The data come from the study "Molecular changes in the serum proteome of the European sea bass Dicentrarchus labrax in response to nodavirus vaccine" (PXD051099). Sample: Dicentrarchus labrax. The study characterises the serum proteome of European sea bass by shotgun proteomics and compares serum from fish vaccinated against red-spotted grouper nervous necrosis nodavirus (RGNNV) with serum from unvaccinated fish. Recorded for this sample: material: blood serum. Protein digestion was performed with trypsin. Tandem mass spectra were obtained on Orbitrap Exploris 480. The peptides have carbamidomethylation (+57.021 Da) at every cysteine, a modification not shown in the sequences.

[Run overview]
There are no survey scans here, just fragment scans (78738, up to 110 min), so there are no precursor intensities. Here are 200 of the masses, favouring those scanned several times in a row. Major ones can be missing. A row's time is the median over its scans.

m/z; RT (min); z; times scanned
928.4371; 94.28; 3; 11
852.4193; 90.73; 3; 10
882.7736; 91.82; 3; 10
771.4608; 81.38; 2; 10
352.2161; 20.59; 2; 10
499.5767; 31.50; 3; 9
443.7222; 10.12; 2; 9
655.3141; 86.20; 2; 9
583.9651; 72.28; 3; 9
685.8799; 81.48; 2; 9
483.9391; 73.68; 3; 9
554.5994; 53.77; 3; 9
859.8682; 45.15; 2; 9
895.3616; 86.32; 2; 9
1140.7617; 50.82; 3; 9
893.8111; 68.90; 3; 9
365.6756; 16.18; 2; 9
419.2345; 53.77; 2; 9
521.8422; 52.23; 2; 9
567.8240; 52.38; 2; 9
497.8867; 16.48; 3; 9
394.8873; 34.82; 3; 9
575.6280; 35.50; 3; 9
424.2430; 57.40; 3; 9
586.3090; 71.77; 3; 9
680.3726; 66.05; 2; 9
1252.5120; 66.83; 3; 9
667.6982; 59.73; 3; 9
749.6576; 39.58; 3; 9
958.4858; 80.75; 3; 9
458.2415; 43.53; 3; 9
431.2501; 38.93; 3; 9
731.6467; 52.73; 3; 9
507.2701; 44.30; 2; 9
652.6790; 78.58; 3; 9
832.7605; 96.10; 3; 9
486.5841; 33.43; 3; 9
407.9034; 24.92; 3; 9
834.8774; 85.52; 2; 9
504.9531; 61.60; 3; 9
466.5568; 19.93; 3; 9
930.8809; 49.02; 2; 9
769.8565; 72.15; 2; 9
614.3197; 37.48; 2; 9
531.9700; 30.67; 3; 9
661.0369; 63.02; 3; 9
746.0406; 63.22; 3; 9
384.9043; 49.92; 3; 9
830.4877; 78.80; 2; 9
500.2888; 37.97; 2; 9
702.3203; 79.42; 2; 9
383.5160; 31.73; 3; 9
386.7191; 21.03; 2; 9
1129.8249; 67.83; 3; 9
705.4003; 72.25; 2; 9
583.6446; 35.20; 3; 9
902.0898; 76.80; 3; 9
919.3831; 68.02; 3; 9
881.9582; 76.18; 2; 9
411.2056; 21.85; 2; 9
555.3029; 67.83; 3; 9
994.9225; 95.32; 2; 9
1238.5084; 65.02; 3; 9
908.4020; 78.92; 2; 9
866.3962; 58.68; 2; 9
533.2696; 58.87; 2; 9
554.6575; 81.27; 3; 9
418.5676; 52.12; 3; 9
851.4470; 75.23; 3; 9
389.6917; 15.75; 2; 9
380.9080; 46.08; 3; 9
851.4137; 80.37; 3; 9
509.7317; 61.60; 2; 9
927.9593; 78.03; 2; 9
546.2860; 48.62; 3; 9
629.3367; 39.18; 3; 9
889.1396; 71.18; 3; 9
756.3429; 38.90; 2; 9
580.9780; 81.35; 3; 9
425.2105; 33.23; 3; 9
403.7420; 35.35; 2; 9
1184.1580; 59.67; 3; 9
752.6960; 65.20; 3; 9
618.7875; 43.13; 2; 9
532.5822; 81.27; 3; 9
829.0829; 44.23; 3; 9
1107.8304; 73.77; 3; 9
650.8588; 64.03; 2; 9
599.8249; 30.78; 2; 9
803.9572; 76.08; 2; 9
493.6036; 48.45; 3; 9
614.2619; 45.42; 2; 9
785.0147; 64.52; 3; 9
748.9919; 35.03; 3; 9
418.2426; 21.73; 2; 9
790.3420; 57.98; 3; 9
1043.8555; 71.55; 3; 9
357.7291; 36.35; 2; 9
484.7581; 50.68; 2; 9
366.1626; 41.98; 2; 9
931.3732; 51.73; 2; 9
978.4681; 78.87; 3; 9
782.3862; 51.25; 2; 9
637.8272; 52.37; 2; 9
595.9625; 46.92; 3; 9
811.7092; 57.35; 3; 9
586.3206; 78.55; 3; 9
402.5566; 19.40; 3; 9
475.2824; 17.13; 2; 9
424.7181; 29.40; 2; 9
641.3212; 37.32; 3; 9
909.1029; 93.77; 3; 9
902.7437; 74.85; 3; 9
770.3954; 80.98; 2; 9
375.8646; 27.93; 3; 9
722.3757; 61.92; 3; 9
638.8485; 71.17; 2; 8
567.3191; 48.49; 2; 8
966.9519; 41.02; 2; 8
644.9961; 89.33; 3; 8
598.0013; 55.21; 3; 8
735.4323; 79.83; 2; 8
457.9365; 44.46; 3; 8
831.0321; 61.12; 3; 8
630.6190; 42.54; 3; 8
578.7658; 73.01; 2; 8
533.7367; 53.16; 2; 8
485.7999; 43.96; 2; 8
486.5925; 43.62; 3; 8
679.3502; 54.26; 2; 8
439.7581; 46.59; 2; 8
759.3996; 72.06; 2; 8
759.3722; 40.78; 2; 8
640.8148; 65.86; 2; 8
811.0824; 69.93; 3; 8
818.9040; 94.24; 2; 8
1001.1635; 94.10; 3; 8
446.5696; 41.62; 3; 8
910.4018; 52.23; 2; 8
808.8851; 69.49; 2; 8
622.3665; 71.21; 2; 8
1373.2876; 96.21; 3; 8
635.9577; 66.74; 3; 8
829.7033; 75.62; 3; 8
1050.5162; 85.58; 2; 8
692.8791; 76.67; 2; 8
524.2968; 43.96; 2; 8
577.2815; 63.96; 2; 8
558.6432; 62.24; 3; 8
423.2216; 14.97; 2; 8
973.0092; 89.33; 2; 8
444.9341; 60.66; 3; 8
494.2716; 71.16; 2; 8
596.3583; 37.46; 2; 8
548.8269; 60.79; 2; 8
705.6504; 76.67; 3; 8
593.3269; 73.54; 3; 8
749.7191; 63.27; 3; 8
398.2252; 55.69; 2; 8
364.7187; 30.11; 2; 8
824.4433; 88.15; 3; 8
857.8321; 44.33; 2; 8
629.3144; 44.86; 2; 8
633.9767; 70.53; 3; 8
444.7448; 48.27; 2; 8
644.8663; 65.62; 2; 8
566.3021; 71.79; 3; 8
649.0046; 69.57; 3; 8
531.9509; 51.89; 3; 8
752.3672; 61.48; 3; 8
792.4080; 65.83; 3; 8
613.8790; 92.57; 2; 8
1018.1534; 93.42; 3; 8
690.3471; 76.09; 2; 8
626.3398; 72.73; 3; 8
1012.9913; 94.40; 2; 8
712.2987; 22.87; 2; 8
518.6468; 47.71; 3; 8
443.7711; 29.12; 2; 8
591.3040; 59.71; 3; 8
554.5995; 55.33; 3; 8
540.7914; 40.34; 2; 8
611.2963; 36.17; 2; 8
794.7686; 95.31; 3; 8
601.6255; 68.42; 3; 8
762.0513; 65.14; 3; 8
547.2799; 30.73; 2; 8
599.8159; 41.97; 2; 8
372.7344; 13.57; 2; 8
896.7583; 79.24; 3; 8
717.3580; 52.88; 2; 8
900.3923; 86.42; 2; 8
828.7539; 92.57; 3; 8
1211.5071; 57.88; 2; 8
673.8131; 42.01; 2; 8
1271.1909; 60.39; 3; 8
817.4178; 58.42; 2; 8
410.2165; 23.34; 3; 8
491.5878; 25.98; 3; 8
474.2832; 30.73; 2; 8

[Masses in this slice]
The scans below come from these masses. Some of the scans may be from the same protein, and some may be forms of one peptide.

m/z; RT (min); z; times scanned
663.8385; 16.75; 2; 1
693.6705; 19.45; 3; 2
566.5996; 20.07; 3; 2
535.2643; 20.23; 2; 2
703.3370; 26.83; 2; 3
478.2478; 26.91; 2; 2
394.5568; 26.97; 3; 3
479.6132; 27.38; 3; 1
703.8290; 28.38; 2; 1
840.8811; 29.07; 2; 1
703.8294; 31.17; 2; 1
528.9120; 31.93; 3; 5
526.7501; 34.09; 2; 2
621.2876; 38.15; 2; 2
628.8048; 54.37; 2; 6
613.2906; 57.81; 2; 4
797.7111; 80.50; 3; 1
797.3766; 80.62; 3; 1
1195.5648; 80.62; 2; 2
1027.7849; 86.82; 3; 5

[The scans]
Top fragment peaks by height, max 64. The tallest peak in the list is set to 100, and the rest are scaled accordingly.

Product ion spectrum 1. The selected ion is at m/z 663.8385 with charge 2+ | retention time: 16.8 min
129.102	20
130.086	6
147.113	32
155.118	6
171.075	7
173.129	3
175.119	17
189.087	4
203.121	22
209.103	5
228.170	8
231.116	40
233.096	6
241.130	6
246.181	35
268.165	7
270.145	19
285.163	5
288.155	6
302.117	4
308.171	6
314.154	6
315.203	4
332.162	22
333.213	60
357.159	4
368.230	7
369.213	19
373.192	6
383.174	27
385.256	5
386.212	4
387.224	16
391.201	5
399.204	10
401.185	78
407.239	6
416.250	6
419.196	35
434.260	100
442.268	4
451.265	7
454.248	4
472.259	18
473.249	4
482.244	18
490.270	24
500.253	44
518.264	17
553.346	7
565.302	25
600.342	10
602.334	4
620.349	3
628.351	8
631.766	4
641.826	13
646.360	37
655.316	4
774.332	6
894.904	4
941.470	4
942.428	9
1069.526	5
Identified fragments: 175.119 [y1] | 241.130 [b2-NH3] | 368.230 [y3-NH3] | 385.256 [y3] | 386.212 [b3] | 553.346 [y5] | 655.316 [prec-NH3^2] | 774.332 [b6] | 941.470 [y8] | 942.428 [b8] | 1069.526 [y9]
Potential peptides:
- TRQCNNPAPLR 90%
Protein: Complement component 6, duplicate 2 (LOC127370008, A0A8P4KJ15)

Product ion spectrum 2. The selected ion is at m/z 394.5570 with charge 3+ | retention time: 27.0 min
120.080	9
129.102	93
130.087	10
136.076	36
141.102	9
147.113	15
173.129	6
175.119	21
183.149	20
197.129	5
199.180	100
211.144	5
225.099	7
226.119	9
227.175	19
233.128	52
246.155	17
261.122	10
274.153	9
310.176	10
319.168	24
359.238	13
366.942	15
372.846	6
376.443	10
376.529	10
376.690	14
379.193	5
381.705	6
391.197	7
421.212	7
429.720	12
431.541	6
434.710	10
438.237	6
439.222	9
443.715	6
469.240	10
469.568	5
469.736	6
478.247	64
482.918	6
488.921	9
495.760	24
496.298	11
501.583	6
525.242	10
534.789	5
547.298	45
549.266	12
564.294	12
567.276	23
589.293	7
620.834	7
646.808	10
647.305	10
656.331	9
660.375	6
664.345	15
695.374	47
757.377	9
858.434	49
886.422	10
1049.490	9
Identified fragments: 129.102 [y1-H2O] | 130.087 [y1-NH3] | 136.076 [imm(Y)] | 147.113 [y1] | 183.149 [internal-LP-CO] | 199.180 [a2] | 211.144 [internal-LP] | 227.175 [b2] | 233.128 [internal-PY-CO] | 261.122 [internal-PY] | 310.176 [y2] | 319.168 [y7^3] | 421.212 [y3-NH3] | 429.720 [y6^2] | 438.237 [y3] | 469.240 [y7-H2O^2] | 469.736 [y7-NH3^2] | 478.247 [y7^2] | 534.789 [y8^2] | 549.266 [y4-H2O] | 567.276 [y4] | 695.374 [y5] | 858.434 [y6]
Potential peptides:
- LLPYKEQYK 99%
Protein: Complement component 6, duplicate 2 (LOC127370008, A0A8P4KJ15)

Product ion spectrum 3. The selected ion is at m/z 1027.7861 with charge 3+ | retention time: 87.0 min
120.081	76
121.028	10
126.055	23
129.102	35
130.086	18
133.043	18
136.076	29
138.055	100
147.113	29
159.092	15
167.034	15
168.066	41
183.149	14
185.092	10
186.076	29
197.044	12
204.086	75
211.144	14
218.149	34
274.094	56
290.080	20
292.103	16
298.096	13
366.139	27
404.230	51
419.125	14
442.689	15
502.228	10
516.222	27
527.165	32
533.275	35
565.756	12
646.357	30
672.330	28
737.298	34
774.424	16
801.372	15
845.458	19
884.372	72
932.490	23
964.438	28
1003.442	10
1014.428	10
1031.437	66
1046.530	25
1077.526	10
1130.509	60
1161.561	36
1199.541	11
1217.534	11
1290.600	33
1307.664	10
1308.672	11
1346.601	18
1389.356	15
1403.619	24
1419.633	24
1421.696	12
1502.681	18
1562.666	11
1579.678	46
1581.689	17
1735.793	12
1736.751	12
Identified fragments: 120.081 [imm(F)] | 129.102 [y1-H2O] | 130.086 [y1-NH3] | 133.043 [a1] | 147.113 [y1] | 159.092 [imm(W)] | 183.149 [internal-PL-CO] | 211.144 [internal-PL] | 218.149 [y2] | 290.080 [internal-CE] | 298.096 [b2] | 404.230 [y3] | 419.125 [internal-CEE] | 442.689 [b7^2] | 516.222 [b8^2] | 527.165 [b4] | 533.275 [y4] | 565.756 [b9^2] | 646.357 [y5] | 737.298 [b6] | 774.424 [y6] | 845.458 [y7] | 884.372 [b7] | 932.490 [y8] | 1003.442 [a8] | 1014.428 [b8-NH3] | 1031.437 [b8] | 1046.530 [y9] | 1130.509 [b9] | 1161.561 [y10] | 1199.541 [b10-H2O] | 1217.534 [b10] | 1290.600 [y11] | 1346.601 [b11] | 1403.619 [b12] | 1419.633 [y12] | 1502.681 [b13] | 1562.666 [y13-NH3] | 1579.678 [y13] | 1735.793 [y15]
Potential peptides:
- CHNDPLFFVSEGVCEEDNSAQLEWAK 99%
Protein: Complement component 6, duplicate 2 (LOC127370008, A0A8P4KJ15)

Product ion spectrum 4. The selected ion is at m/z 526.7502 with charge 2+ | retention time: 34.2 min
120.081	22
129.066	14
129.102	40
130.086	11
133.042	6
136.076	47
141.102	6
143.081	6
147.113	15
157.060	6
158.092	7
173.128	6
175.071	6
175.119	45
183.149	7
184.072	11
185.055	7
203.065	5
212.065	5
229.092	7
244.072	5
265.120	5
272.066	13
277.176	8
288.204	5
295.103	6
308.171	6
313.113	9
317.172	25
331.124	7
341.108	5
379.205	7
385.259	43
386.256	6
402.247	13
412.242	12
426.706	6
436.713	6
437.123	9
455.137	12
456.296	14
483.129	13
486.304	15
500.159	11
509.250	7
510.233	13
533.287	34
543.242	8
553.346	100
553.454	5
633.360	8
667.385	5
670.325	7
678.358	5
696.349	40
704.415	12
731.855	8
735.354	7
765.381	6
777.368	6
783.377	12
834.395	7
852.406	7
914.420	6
Against scan 1, the neutral mass is about 274.18 Da lighter. The peaks in common include scan 1's y1, y3 and y5. Shifted by that mass: that scan's b6 to 500.159 (b4 here).
Identified fragments: 133.042 [imm(C(cam))] | 158.092 [y1-NH3] | 175.119 [y1] | 244.072 [a2] | 272.066 [b2] | 277.176 [y5^2] | 288.204 [y2] | 385.259 [y3] | 456.296 [y4] | 483.129 [b4-NH3] | 500.159 [b4] | 553.346 [y5] | 667.385 [y6]
Potential peptides:
- (pyro)-QCNNPAPLR 99%
Protein: Complement component 6, duplicate 2 (LOC127370008, A0A8P4KJ15)

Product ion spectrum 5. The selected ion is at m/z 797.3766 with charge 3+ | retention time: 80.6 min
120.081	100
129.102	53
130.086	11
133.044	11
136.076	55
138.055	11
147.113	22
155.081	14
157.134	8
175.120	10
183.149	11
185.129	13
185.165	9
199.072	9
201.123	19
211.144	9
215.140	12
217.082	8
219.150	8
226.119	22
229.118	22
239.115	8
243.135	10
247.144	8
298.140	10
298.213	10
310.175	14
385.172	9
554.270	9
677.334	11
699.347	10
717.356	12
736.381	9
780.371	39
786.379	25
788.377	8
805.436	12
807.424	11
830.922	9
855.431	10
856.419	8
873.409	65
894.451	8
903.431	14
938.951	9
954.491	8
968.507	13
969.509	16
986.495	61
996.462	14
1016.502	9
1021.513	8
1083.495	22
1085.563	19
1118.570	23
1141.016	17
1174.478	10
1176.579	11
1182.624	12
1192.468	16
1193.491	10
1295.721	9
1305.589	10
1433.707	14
Identified fragments: 120.081 [imm(F)] | 129.102 [y1-H2O] | 130.086 [y1-NH3] | 133.044 [imm(C(cam))] | 136.076 [imm(Y)] | 147.113 [y1] | 199.072 [b2-H2O] | 201.123 [internal-SL] | 217.082 [b2] | 298.140 [b3-H2O] | 310.175 [y2] | 385.172 [b4-H2O] | 699.347 [y5] | 786.379 [y6] | 873.409 [y7] | 986.495 [y8] | 1085.563 [y9] | 1174.478 [b11-H2O]
Potential peptides:
- ESVSLNCDETGLVLSSQNFYK 90%
Protein: Complement component 6, duplicate 2 (LOC127370008, A0A8P4KJ15)

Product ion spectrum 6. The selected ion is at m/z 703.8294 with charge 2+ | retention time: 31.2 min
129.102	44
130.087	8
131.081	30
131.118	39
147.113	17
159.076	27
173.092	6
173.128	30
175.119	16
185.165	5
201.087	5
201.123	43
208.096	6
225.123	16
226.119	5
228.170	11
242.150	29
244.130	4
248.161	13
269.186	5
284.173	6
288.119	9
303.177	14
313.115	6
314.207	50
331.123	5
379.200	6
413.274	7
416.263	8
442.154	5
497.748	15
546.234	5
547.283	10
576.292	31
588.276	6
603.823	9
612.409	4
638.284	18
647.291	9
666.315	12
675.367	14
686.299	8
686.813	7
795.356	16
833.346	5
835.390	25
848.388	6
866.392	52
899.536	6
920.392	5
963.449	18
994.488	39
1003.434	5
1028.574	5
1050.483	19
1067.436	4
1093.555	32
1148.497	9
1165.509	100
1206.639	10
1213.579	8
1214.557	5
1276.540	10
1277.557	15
Identified fragments: 175.119 [y1] | 225.123 [b2-NH3] | 242.150 [b2] | 303.177 [y2] | 313.115 [internal-QN(deam)S-H2O] | 331.123 [internal-QN(deam)S] | 416.263 [y3] | 576.292 [y4] | 638.284 [y10-H2O^2] | 647.291 [y10^2] | 675.367 [y5] | 835.390 [y6] | 963.449 [y7] | 1050.483 [y8] | 1165.509 [y9] | 1276.540 [y10-NH3]
Potential peptides:
- LQN(deam)SQCVCIQR 99%
Protein: Complement component 6, duplicate 2 (LOC127370008, A0A8P4KJ15)

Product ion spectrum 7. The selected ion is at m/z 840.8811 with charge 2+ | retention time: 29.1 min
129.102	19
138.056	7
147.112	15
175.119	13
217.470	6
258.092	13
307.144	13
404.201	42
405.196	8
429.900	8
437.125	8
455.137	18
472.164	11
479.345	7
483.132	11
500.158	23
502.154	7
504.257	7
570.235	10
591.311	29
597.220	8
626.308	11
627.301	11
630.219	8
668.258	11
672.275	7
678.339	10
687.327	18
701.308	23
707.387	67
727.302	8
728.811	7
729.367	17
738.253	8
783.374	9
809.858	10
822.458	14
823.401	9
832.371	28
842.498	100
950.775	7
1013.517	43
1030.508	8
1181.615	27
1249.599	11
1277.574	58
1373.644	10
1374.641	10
Relative to scan 4, this peptide measures about 628.26 Da heavier. The peaks in common include scan 4's b4. Moved by the same mass, divided by the ion's charge: scan 4's y3 to 1013.517 (y9 here), y5 to 1181.615 (y11 here), y5^2 to 591.311 (y11^2 here).
Identified fragments: 129.102 [y1-H2O] | 147.112 [y1] | 307.144 [y2] | 404.201 [y3] | 472.164 [a4] | 483.132 [b4-NH3] | 500.158 [b4] | 591.311 [y11^2] | 597.220 [b5] | 668.258 [b6] | 832.371 [prec-NH3^2] | 1013.517 [y9] | 1181.615 [y11] | 1277.574 [b12] | 1374.641 [b13]
Potential peptides:
- (pyro)-QCNNPAPLRGGEPCK 90%
Protein: Complement component 6, duplicate 2 (LOC127370008, A0A8P4KJ15)

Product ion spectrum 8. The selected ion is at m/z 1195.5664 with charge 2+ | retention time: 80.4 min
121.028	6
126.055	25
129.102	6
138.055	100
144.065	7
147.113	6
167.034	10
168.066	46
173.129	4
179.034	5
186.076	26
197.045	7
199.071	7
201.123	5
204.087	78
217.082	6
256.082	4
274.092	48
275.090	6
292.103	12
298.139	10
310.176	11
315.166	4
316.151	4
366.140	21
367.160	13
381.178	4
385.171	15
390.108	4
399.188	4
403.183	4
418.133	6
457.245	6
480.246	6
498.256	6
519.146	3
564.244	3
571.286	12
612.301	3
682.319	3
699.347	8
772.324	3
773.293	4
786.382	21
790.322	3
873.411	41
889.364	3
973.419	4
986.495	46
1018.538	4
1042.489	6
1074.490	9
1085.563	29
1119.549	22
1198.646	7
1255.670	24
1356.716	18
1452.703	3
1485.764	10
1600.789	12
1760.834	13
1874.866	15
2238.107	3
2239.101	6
Same neutral mass as scan 5, at another charge and at about the same time. Recurring here: scan 5's b2, y1, y2, y5, y6, y7, y8 and y9.
Identified fragments: 129.102 [y1-H2O] | 147.113 [y1] | 199.071 [b2-H2O] | 217.082 [b2] | 298.139 [b3-H2O] | 310.176 [y2] | 315.166 [internal-SLN] | 316.151 [b3] | 385.171 [b4-H2O] | 390.108 [internal-NCD] | 403.183 [b4] | 457.245 [y3] | 498.256 [b5-H2O] | 571.286 [y4] | 612.301 [b6-H2O] | 682.319 [y5-NH3] | 699.347 [y5] | 772.324 [b7-H2O] | 786.382 [y6] | 873.411 [y7] | 986.495 [y8] | 1085.563 [y9] | 1198.646 [y10] | 1255.670 [y11] | 1356.716 [y12] | 1485.764 [y13] | 1600.789 [y14] | 1874.866 [y16]
Potential peptides:
- ESVSLNCDETGLVLSSQNFYK 99%
Protein: Complement component 6, duplicate 2 (LOC127370008, A0A8P4KJ15)

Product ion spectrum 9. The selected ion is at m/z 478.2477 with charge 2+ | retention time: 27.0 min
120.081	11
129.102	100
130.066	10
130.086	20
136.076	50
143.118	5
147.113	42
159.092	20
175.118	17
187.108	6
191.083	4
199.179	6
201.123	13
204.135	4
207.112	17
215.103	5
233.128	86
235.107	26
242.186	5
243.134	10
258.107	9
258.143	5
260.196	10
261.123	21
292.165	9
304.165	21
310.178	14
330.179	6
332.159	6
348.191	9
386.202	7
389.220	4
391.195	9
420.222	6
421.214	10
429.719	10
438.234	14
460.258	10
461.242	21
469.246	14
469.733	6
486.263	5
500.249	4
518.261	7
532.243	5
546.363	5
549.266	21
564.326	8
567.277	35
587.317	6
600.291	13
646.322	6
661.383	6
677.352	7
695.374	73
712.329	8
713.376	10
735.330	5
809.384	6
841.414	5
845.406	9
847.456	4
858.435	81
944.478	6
Against scan 2, the neutral mass is about 226.17 Da lighter. Recurring here: scan 2's y1, y2, y3, y4, y5, y6 and y6^2.
Identified fragments: 129.102 [y1-H2O] | 130.086 [y1-NH3] | 136.076 [imm(Y)] | 147.113 [y1] | 233.128 [a2] | 258.107 [internal-EQ] | 258.143 [internal-KE] | 261.123 [b2] | 292.165 [y2-H2O] | 310.178 [y2] | 348.191 [y5^2] | 386.202 [internal-KEQ] | 389.220 [b3] | 420.222 [y3-H2O] | 429.719 [y6^2] | 438.234 [y3] | 469.246 [prec-H2O^2] | 469.733 [prec-NH3^2] | 500.249 [b4-H2O] | 518.261 [b4] | 549.266 [y4-H2O] | 567.277 [y4] | 646.322 [b5] | 695.374 [y5] | 809.384 [b6] | 841.414 [y6-NH3] | 858.435 [y6]
Potential peptides:
- PYKEQYK 99%
Protein: Complement component 6, duplicate 2 (LOC127370008, A0A8P4KJ15)

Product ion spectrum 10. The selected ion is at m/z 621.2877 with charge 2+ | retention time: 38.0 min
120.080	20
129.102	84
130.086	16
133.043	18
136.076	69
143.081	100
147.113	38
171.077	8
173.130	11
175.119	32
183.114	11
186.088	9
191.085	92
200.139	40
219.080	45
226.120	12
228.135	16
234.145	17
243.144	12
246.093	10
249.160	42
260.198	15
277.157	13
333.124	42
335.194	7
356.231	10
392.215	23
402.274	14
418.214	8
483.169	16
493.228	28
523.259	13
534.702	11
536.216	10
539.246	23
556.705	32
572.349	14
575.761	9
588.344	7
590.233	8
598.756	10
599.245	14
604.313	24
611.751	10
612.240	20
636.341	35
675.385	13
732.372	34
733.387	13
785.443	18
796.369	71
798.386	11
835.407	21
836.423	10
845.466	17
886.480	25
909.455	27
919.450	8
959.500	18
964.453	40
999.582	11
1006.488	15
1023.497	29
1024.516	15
Identified fragments: 129.102 [y1-H2O] | 130.086 [y1-NH3] | 133.043 [imm(C(cam))] | 147.113 [y1] | 191.085 [a2] | 219.080 [b2] | 260.198 [y2] | 333.124 [b3] | 402.274 [y4] | 636.341 [y6] | 732.372 [y7-CH4SO] | 796.369 [y7] | 909.455 [y8] | 959.500 [y9-CH4SO] | 1006.488 [y9-NH3] | 1023.497 [y9]
Potential peptides:
- SMNLCSM(ox)AALK 99%
Protein: Complement component 6, duplicate 2 (LOC127370008, A0A8P4KJ15)

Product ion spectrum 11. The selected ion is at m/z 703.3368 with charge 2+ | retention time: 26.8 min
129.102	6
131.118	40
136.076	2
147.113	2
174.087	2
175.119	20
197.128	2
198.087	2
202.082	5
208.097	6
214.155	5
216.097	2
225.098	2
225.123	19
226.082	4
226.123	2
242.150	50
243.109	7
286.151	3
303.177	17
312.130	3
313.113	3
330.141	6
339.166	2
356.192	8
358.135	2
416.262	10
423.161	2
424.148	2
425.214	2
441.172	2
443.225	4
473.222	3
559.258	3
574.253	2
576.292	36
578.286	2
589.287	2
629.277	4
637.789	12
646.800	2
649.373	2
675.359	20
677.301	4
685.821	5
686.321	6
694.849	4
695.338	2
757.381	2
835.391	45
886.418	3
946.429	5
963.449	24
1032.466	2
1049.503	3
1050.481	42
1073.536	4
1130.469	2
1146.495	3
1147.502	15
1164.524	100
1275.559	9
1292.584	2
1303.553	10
Against scan 6, the neutral mass is about 0.99 Da lighter. The peaks in common include scan 6's y1, y2, y3, y4, y5, y6, y7 and y8. Moved by the same mass, divided by the ion's charge: scan 6's y9 to 1164.524, y10^2 to 646.800.
Identified fragments: 174.087 [internal-NS-CO] | 175.119 [y1] | 198.087 [internal-SQ-H2O] | 202.082 [internal-NS] | 214.155 [a2] | 216.097 [internal-SQ] | 225.123 [b2-NH3] | 242.150 [b2] | 243.109 [internal-QN] | 286.151 [y2-NH3] | 303.177 [y2] | 312.130 [internal-QNS-H2O] | 330.141 [internal-QNS] | 339.166 [b3-NH3] | 356.192 [b3] | 416.262 [y3] | 425.214 [b4-H2O] | 443.225 [b4] | 574.253 [y9-NH3^2] | 576.292 [y4] | 637.789 [y10-H2O^2] | 646.800 [y10^2] | 675.359 [y5] | 835.391 [y6] | 946.429 [y7-NH3] | 963.449 [y7] | 1032.466 [y8-H2O] | 1050.481 [y8] | 1147.502 [y9-NH3] | 1164.524 [y9] | 1275.559 [y10-NH3] | 1292.584 [y10]
Potential peptides:
- LQNSQCVCIQR 99%
Protein: Complement component 6, duplicate 2 (LOC127370008, A0A8P4KJ15)

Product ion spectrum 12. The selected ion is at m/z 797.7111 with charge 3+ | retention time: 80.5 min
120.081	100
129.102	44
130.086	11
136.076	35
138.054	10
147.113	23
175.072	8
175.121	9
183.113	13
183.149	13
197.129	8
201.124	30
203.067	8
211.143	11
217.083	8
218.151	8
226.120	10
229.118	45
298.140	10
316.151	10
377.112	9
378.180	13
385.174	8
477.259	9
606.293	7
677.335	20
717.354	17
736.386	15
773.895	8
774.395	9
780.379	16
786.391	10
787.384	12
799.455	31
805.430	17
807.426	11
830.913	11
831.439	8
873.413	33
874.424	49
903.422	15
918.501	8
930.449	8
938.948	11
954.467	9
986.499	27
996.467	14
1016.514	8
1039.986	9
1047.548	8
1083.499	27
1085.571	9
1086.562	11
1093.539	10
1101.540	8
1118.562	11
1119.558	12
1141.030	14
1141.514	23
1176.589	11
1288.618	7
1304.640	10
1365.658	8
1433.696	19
Identified fragments: 120.081 [imm(F)] | 129.102 [y1-H2O] | 130.086 [y1-NH3] | 136.076 [imm(Y)] | 147.113 [y1] | 217.083 [b2] | 298.140 [b3-H2O] | 316.151 [b3] | 385.174 [b4-H2O] | 873.413 [y7] | 874.424 [y7 iso1] | 986.499 [y8] | 1085.571 [y9]
Potential peptides:
- ESVSLNCDETGLVLSSQNFYK selected as M+1 90%
Protein: Complement component 6, duplicate 2 (LOC127370008, A0A8P4KJ15)

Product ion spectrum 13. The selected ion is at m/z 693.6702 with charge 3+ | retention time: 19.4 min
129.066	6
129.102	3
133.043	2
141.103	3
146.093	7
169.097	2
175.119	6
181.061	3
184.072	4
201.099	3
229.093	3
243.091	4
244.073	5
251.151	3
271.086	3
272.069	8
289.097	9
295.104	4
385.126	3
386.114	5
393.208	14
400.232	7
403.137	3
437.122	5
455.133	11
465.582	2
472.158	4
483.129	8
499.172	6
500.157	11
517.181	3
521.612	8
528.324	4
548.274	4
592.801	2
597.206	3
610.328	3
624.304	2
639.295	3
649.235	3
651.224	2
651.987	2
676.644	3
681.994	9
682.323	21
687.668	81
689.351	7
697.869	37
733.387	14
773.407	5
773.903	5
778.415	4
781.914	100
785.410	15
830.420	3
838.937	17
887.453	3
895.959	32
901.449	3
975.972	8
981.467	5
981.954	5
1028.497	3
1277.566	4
Identified fragments: 133.043 [imm(C(cam))] | 141.103 [internal-PA-CO] | 169.097 [internal-PA] | 175.119 [y1] | 201.099 [internal-NN-CO] | 229.093 [internal-NN] | 271.086 [b2-H2O] | 272.069 [b2-NH3] | 289.097 [b2] | 385.126 [b3-H2O] | 386.114 [b3-NH3] | 393.208 [y7^2] | 400.232 [y4] | 403.137 [b3] | 499.172 [b4-H2O] | 500.157 [b4-NH3] | 517.181 [b4] | 528.324 [y5] | 592.801 [y11^2] | 597.206 [b5-NH3] | 610.328 [internal-PLRGGE] | 639.295 [b12-NH3^2] | 687.668 [prec-H2O^3] | 689.351 [y13-NH3^2] | 697.869 [y13^2] | 733.387 [y14^2] | 773.407 [y15-NH3^2] | 773.903 [y15-NH3^2 iso1] | 781.914 [y15^2] | 785.410 [y7] | 830.420 [y16-NH3^2] | 838.937 [y16^2] | 887.453 [y17-NH3^2] | 895.959 [y17^2] | 975.972 [y18^2] | 1028.497 [y10] | 1277.566 [b12-NH3]
Potential peptides:
- QCNNPAPLRGGEPCKGPAR 99%
Protein: Complement component 6, duplicate 2 (LOC127370008, A0A8P4KJ15)

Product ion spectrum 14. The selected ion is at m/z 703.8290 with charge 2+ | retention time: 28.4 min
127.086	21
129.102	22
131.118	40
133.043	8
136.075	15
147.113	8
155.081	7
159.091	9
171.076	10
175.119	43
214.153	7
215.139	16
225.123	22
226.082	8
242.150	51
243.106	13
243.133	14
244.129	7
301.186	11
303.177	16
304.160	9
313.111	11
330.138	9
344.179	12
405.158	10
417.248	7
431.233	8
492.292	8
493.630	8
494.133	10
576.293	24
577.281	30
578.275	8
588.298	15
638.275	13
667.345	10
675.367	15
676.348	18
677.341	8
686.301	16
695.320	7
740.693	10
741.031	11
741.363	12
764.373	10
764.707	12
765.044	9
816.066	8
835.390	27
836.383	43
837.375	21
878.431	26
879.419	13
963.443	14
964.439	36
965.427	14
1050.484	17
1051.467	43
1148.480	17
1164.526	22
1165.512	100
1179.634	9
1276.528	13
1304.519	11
The same precursor as scan 6, but 3 min earlier. A modification may sit on another residue here, which would move the fragments between the two sites. Recurring here: scan 6's b2, y1 and y9.
Identified fragments: 133.043 [imm(C(cam))] | 175.119 [y1] | 214.153 [a2] | 215.139 [internal-IQ(deam)-CO] | 225.123 [b2-NH3] | 242.150 [b2] | 243.133 [internal-IQ(deam)] | 304.160 [y2] | 417.248 [y3] | 577.281 [y4] | 638.275 [y10-H2O^2] | 676.348 [y5] | 695.320 [prec-NH3^2] | 836.383 [y6] | 964.439 [y7] | 1051.467 [y8] | 1148.480 [y9-NH3] | 1165.512 [y9] | 1276.528 [y10-NH3]
Potential peptides:
- LQNSQCVCIQ(deam)R 95%
Protein: Complement component 6, duplicate 2 (LOC127370008, A0A8P4KJ15)

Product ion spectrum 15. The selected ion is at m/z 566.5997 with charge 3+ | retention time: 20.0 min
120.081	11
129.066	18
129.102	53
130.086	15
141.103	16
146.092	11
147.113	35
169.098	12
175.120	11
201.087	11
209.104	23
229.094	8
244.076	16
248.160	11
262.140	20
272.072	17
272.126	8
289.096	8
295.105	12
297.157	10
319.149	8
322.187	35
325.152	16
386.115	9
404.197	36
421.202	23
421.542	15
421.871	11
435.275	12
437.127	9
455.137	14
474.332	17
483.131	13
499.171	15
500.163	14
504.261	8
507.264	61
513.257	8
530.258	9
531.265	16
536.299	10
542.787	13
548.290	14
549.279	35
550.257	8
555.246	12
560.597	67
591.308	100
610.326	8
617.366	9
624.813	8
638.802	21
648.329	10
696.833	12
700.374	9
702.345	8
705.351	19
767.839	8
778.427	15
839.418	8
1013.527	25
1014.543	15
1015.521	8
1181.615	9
Compared with scan 7, the neutral mass is about 17.03 Da heavier. Recurring here: that scan's y1, y3, y9, y11 and y11^2.
Identified fragments: 129.102 [y1-H2O] | 130.086 [y1-NH3] | 141.103 [internal-PA-CO] | 147.113 [y1] | 169.098 [internal-PA] | 229.094 [internal-NN] | 272.072 [b2-NH3] | 289.096 [b2] | 386.115 [b3-NH3] | 404.197 [y3] | 499.171 [b4-H2O] | 500.163 [b4-NH3] | 507.264 [y9^2] | 542.787 [y10^2] | 560.597 [prec-H2O^3] | 591.308 [y11^2] | 638.802 [b12-H2O^2] | 648.329 [y12^2] | 696.833 [y13-NH3^2] | 705.351 [y13^2] | 767.839 [b14-NH3^2] | 1013.527 [y9] | 1181.615 [y11]
Potential peptides:
- QCNNPAPLRGGEPCK 99%
Protein: Complement component 6, duplicate 2 (LOC127370008, A0A8P4KJ15)

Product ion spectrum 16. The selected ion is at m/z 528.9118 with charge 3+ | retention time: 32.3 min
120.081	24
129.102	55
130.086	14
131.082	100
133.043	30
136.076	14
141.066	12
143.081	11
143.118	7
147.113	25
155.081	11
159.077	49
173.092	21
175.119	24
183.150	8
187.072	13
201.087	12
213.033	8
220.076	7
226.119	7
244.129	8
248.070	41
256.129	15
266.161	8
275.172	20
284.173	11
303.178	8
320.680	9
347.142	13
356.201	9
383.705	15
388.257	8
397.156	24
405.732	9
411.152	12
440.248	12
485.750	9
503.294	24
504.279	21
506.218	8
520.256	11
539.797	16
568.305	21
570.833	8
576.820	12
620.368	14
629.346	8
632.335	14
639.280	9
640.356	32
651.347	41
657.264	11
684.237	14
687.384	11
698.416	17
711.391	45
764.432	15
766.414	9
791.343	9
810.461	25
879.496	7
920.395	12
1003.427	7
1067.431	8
Identified fragments: 120.081 [imm(F)] | 133.043 [imm(C(cam))] | 175.119 [y1] | 226.119 [y3^2] | 411.152 [b6^2] | 651.347 [y5] | 684.237 [b5] | 764.432 [y6]
Potential peptides:
- HEEQCHISIFER 90%
Protein: Complement component 6, duplicate 2 (LOC127370008, A0A8P4KJ15)

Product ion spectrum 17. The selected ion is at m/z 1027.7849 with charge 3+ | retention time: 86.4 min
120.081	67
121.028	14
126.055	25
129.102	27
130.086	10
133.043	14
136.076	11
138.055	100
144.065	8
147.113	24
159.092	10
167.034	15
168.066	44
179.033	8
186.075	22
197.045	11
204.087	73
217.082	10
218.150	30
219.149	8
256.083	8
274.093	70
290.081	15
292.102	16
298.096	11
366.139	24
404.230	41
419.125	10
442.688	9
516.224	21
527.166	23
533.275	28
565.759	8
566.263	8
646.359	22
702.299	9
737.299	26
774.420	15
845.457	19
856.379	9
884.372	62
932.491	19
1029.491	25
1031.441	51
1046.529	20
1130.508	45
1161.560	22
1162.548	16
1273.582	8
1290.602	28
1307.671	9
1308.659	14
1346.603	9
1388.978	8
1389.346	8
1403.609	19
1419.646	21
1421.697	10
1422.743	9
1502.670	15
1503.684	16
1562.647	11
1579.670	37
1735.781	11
The same precursor as scan 3. The peaks in common include scan 3's y7, y8, y9, y10, y11, y12, y13 and y15.
Identified fragments: 120.081 [imm(F)] | 129.102 [y1-H2O] | 130.086 [y1-NH3] | 133.043 [a1] | 147.113 [y1] | 159.092 [imm(W)] | 217.082 [internal-SE] | 218.150 [y2] | 290.081 [internal-CE] | 298.096 [b2] | 404.230 [y3] | 419.125 [internal-CEE] | 442.688 [b7^2] | 516.224 [b8^2] | 527.166 [b4] | 533.275 [y4] | 565.759 [b9^2] | 566.263 [b9^2 iso1] | 646.359 [y5] | 702.299 [b12^2] | 737.299 [b6] | 774.420 [y6] | 845.457 [y7] | 856.379 [a7] | 884.372 [b7] | 932.491 [y8] | 1029.491 [y9-NH3] | 1031.441 [b8] | 1046.529 [y9] | 1130.508 [b9] | 1161.560 [y10] | 1273.582 [y11-NH3] | 1290.602 [y11] | 1346.603 [b11] | 1403.609 [b12] | 1419.646 [y12] | 1502.670 [b13] | 1503.684 [b13 iso1] | 1562.647 [y13-NH3] | 1579.670 [y13] | 1735.781 [y15]
Potential peptides:
- CHNDPLFFVSEGVCEEDNSAQLEWAK 99%
Protein: Complement component 6, duplicate 2 (LOC127370008, A0A8P4KJ15)

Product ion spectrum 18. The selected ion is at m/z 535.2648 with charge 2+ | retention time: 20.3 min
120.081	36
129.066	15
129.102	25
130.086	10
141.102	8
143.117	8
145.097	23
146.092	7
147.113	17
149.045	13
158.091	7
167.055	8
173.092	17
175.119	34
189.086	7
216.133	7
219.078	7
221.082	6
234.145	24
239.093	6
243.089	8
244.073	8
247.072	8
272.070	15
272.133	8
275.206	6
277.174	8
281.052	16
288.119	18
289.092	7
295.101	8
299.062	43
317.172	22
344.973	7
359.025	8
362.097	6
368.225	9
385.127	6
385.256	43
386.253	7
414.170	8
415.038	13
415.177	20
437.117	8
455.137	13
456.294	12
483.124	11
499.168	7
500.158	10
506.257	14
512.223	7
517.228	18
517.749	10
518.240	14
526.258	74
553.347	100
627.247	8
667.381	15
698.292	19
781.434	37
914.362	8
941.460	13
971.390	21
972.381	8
Against scan 4, this peptide measures about 17.03 Da heavier. Shared peaks include scan 4's y1, y3, y4, y5, y5^2 and y6. Moved by the same mass: scan 4's b2 to 289.092.
Identified fragments: 158.091 [y1-NH3] | 175.119 [y1] | 272.070 [b2-NH3] | 277.174 [y5^2] | 289.092 [b2] | 368.225 [y3-NH3] | 385.127 [b3-H2O] | 385.256 [y3] | 456.294 [y4] | 499.168 [b4-H2O] | 500.158 [b4-NH3] | 526.258 [prec-H2O^2] | 553.347 [y5] | 667.381 [y6] | 781.434 [y7] | 941.460 [y8]
Potential peptides:
- QCNNPAPLR 99%
Protein: Complement component 6, duplicate 2 (LOC127370008, A0A8P4KJ15)

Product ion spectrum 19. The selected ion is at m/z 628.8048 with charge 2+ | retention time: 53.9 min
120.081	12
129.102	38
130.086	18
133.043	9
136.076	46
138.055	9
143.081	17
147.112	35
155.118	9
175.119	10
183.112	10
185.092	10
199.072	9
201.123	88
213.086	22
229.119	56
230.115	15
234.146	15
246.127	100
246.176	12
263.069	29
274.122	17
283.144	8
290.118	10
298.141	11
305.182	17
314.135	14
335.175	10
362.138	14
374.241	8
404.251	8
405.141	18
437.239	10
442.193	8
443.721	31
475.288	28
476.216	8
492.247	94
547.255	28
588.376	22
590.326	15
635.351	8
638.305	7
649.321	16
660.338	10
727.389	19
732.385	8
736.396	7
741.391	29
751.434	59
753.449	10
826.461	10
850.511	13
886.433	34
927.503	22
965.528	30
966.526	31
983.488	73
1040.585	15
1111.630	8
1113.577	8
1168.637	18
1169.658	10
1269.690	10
Identified fragments: 129.102 [y1-H2O] | 130.086 [y1-NH3] | 133.043 [a1] | 147.112 [y1] | 246.127 [a2] | 274.122 [b2] | 335.175 [y3] | 437.239 [internal-LPPE] | 443.721 [y8^2] | 492.247 [y9^2] | 547.255 [y5] | 649.321 [internal-PPEIPD] | 660.338 [y6] | 886.433 [y8] | 983.488 [y9]
Potential peptides:
- CLPPEIPDGMK 99%
Protein: Complement component 6, duplicate 2 (LOC127370008, A0A8P4KJ15)
Probable second peptide in the scan: VESSPDTGALTVHWVASK, 3+, precursor 628.65. Ions: 229.119 [b2] | 234.146 [y2] | 305.182 [y3] | 404.251 [y4] | 590.326 [y5] | 727.389 [y6] | 826.461 [y7] | 927.503 [y8] | 1040.585 [y9] | 1111.630 [y10] | 1269.690 [y12]

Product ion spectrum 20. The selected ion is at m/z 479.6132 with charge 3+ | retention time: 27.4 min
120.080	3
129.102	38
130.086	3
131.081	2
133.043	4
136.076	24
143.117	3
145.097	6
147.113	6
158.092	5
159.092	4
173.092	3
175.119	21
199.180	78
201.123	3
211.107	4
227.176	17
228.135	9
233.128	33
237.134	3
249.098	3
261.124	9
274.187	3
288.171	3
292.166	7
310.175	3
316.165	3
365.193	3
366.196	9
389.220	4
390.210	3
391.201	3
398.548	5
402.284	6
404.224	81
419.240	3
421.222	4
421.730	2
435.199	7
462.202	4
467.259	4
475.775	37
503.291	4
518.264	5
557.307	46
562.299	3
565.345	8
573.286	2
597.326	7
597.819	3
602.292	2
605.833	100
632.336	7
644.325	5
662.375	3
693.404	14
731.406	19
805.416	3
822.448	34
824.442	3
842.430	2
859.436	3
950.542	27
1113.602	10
Against scan 2, this peptide measures about 255.17 Da heavier. The peaks in common include scan 2's b2. Shifted by that mass: scan 2's y1 to 402.284 (y3 here), y2 to 565.345 (y4 here), y3 to 693.404 (y5 here), y4 to 822.448 (y6 here), y5 to 950.542 (y7 here).
Identified fragments: 136.076 [imm(Y)] | 158.092 [y1-NH3] | 175.119 [y1] | 199.180 [a2] | 227.176 [b2] | 233.128 [internal-PY-CO] | 261.124 [internal-PY] | 274.187 [y2] | 292.166 [internal-YK] | 389.220 [internal-PYK] | 402.284 [y3] | 404.224 [y9^3] | 467.259 [y7-NH3^2] | 475.775 [y7^2] | 518.264 [internal-PYKE] | 557.307 [y8^2] | 565.345 [y4] | 605.833 [y9^2] | 662.375 [y10^2] | 693.404 [y5] | 805.416 [y6-NH3] | 822.448 [y6] | 950.542 [y7] | 1113.602 [y8]
Potential peptides:
- LLPYKEQYKVR 99%
Protein: Complement component 6, duplicate 2 (LOC127370008, A0A8P4KJ15)

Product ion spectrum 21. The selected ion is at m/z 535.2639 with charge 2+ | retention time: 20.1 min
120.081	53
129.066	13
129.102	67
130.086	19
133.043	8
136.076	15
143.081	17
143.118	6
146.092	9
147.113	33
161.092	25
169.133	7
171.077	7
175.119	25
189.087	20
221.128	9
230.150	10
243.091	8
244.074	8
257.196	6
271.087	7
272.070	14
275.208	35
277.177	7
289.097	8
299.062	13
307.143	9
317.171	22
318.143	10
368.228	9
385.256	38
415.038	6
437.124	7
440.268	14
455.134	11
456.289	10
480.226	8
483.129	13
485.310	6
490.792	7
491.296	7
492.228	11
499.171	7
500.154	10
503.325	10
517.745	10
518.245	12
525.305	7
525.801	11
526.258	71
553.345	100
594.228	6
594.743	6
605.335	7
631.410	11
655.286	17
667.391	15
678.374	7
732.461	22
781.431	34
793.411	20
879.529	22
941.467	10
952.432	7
Same precursor as scan 18 and at about the same time. Recurring here: scan 18's y1, y3, y4, y5, y5^2, y6, y7 and y8.
Identified fragments: 133.043 [imm(C(cam))] | 175.119 [y1] | 271.087 [b2-H2O] | 272.070 [b2-NH3] | 277.177 [y5^2] | 289.097 [b2] | 368.228 [y3-NH3] | 385.256 [y3] | 456.289 [y4] | 499.171 [b4-H2O] | 500.154 [b4-NH3] | 526.258 [prec-H2O^2] | 553.345 [y5] | 667.391 [y6] | 781.431 [y7] | 941.467 [y8]
Potential peptides:
- QCNNPAPLR 99%
Protein: Complement component 6, duplicate 2 (LOC127370008, A0A8P4KJ15)

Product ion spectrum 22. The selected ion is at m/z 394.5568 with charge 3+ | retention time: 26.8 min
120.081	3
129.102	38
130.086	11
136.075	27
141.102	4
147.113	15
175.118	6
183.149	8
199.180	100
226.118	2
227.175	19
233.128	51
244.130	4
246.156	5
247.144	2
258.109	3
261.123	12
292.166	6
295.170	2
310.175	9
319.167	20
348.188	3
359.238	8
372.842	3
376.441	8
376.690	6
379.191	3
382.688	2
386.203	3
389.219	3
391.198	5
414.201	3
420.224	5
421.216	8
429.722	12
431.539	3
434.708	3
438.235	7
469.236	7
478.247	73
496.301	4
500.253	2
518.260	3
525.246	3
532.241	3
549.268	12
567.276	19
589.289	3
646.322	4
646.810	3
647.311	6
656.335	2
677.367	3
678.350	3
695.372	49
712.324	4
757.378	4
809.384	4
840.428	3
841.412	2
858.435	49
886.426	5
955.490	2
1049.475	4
The same precursor as scan 2 and at about the same time. Shared peaks include scan 2's y2, y3, y4, y5, y6, y6^2, y7^2 and y7^3.
Identified fragments: 129.102 [y1-H2O] | 130.086 [y1-NH3] | 136.075 [imm(Y)] | 147.113 [y1] | 199.180 [a2] | 227.175 [b2] | 233.128 [internal-PY-CO] | 258.109 [internal-EQ] | 261.123 [internal-PY] | 292.166 [y2-H2O] | 310.175 [y2] | 319.167 [y7^3] | 348.188 [y5^2] | 386.203 [internal-KEQ] | 389.219 [internal-PYK] | 420.224 [y3-H2O] | 429.722 [y6^2] | 438.235 [y3] | 478.247 [y7^2] | 518.260 [internal-PYKE] | 549.268 [y4-H2O] | 567.276 [y4] | 646.322 [internal-PYKEQ] | 677.367 [y5-H2O] | 678.350 [y5-NH3] | 695.372 [y5] | 809.384 [internal-PYKEQY] | 840.428 [y6-H2O] | 841.412 [y6-NH3] | 858.435 [y6] | 955.490 [y7]
Potential peptides:
- LLPYKEQYK 99%
Protein: Complement component 6, duplicate 2 (LOC127370008, A0A8P4KJ15)

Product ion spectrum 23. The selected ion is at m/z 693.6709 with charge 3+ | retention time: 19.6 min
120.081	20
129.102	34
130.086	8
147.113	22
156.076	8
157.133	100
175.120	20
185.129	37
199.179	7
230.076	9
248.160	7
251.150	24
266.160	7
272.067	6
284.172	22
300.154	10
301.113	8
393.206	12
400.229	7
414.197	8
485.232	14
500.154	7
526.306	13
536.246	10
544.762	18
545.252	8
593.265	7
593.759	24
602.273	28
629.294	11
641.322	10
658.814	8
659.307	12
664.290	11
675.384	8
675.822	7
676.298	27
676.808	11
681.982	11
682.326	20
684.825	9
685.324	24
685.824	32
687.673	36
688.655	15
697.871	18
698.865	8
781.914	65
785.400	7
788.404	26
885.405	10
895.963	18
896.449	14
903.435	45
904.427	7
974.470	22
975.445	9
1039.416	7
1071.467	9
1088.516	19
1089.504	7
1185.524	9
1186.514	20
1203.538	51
Same precursor as scan 13 and at about the same time. Recurring here: scan 13's y1, y4, y7, y7^2, y13^2, y15^2 and y17^2.
Identified fragments: 175.120 [y1] | 272.067 [b2-NH3] | 393.206 [y7^2] | 400.229 [y4] | 500.154 [b4-NH3] | 687.673 [prec-H2O^3] | 697.871 [y13^2] | 781.914 [y15^2] | 785.400 [y7] | 895.963 [y17^2] | 896.449 [y8-H2O]
Potential peptides:
- QCNNPAPLRGGEPCKGPAR 90%
Protein: Complement component 6, duplicate 2 (LOC127370008, A0A8P4KJ15)

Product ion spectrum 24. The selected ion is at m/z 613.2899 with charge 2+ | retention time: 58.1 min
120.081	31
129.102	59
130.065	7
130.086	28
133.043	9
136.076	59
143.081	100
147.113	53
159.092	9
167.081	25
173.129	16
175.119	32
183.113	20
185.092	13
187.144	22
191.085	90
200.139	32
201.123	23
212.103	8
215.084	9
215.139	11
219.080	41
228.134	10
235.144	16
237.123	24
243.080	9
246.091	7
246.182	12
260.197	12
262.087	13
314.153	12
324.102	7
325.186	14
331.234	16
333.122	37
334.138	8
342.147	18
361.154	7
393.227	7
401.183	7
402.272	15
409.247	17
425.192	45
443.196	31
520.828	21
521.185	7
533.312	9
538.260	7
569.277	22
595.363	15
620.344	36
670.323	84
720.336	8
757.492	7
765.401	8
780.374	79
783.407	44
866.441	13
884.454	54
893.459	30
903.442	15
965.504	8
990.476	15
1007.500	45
Compared with scan 10, this peptide measures about 16.00 Da lighter. The peaks in common include scan 10's b2, b3, y1, y2 and y4. Moved by the same mass: that scan's y6 to 620.344, y7 to 780.374, y8 to 893.459, y9 to 1007.500.
Identified fragments: 129.102 [y1-H2O] | 130.086 [y1-NH3] | 133.043 [imm(C(cam))] | 147.113 [y1] | 191.085 [a2] | 219.080 [b2] | 260.197 [y2] | 331.234 [y3] | 333.122 [b3] | 361.154 [internal-LCS] | 402.272 [y4] | 533.312 [y5] | 620.344 [y6] | 780.374 [y7] | 893.459 [y8] | 990.476 [y9-NH3] | 1007.500 [y9]
Potential peptides:
- SMNLCSMAALK 99%
Protein: Complement component 6, duplicate 2 (LOC127370008, A0A8P4KJ15)

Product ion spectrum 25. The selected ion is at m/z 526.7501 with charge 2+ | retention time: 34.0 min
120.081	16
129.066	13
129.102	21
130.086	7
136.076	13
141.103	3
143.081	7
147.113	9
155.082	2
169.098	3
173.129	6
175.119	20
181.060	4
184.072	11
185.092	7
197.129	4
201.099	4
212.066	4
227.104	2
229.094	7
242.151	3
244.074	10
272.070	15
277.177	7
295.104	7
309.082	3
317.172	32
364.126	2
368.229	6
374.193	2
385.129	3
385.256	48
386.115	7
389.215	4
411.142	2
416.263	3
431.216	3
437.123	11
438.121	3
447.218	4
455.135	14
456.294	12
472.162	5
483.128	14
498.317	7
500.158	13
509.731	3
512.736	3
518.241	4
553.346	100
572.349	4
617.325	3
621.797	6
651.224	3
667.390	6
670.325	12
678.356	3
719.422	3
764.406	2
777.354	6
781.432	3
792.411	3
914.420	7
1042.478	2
The same precursor as scan 4 and at about the same time. Recurring here: that scan's b2, b4, y1, y3, y4, y5, y5^2 and y6.
Identified fragments: 141.103 [internal-PA-CO] | 169.098 [internal-PA] | 175.119 [y1] | 201.099 [internal-NN-CO] | 229.094 [internal-NN] | 244.074 [a2] | 272.070 [b2] | 277.177 [y5^2] | 368.229 [y3-NH3] | 385.256 [y3] | 386.115 [b3] | 456.294 [y4] | 472.162 [a4] | 483.128 [b4-NH3] | 500.158 [b4] | 518.241 [prec-NH3^2] | 553.346 [y5] | 651.224 [b6-NH3] | 667.390 [y6] | 764.406 [y7-NH3] | 781.432 [y7]
Potential peptides:
- (pyro)-QCNNPAPLR 99%
Protein: Complement component 6, duplicate 2 (LOC127370008, A0A8P4KJ15)
Probable second peptide in the scan: AAVPSIQHCLDNGAK, 3+, precursor 527.60. Ions: 143.081 [b2] | 147.113 [y1] | 242.151 [b3] | 389.215 [y4] | 617.325 [y6] | 777.354 [y7] | 914.420 [y8] | 1042.478 [y9]

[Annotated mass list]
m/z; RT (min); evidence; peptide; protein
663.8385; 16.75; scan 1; TRQCNNPAPLR; Complement component 6, duplicate 2 (A0A8P4KJ15)
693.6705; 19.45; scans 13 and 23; QCNNPAPLRGGEPCKGPAR; Complement component 6, duplicate 2 (A0A8P4KJ15)
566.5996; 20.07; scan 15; QCNNPAPLRGGEPCK; Complement component 6, duplicate 2 (A0A8P4KJ15)
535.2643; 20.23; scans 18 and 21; QCNNPAPLR; Complement component 6, duplicate 2 (A0A8P4KJ15)
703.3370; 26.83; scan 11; LQNSQCVCIQR; Complement component 6, duplicate 2 (A0A8P4KJ15)
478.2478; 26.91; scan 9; PYKEQYK; Complement component 6, duplicate 2 (A0A8P4KJ15)
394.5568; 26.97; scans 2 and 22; LLPYKEQYK; Complement component 6, duplicate 2 (A0A8P4KJ15)
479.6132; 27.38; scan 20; LLPYKEQYKVR; Complement component 6, duplicate 2 (A0A8P4KJ15)
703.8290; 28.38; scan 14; LQNSQCVCIQ(deam)R; Complement component 6, duplicate 2 (A0A8P4KJ15)
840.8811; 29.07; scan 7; (pyro)-QCNNPAPLRGGEPCK; Complement component 6, duplicate 2 (A0A8P4KJ15)
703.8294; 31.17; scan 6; LQN(deam)SQCVCIQR; Complement component 6, duplicate 2 (A0A8P4KJ15)
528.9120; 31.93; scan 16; HEEQCHISIFER; Complement component 6, duplicate 2 (A0A8P4KJ15)
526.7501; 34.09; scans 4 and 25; (pyro)-QCNNPAPLR; Complement component 6, duplicate 2 (A0A8P4KJ15)
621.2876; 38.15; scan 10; SMNLCSM(ox)AALK; Complement component 6, duplicate 2 (A0A8P4KJ15)
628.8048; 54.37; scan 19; CLPPEIPDGMK; Complement component 6, duplicate 2 (A0A8P4KJ15)
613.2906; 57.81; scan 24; SMNLCSMAALK; Complement component 6, duplicate 2 (A0A8P4KJ15)
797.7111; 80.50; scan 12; ESVSLNCDETGLVLSSQNFYK selected as M+1; Complement component 6, duplicate 2 (A0A8P4KJ15)
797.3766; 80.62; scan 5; ESVSLNCDETGLVLSSQNFYK; Complement component 6, duplicate 2 (A0A8P4KJ15)
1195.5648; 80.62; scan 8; ESVSLNCDETGLVLSSQNFYK; Complement component 6, duplicate 2 (A0A8P4KJ15)
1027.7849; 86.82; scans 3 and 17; CHNDPLFFVSEGVCEEDNSAQLEWAK; Complement component 6, duplicate 2 (A0A8P4KJ15)

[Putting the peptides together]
- Scans 1, 2, 3, 4, 5, 6, 7, 8, 9, 10, 11, 12, 13, 14, 15, 16, 17, 18, 19, 20, 21, 22, 23, 24 and 25: 13 peptides of Complement component 6, duplicate 2 (LOC127370008, A0A8P4KJ15). These scans cover residues 591-623, 708-750, 786-796, 829-854 and 914-924 of its 941 residues.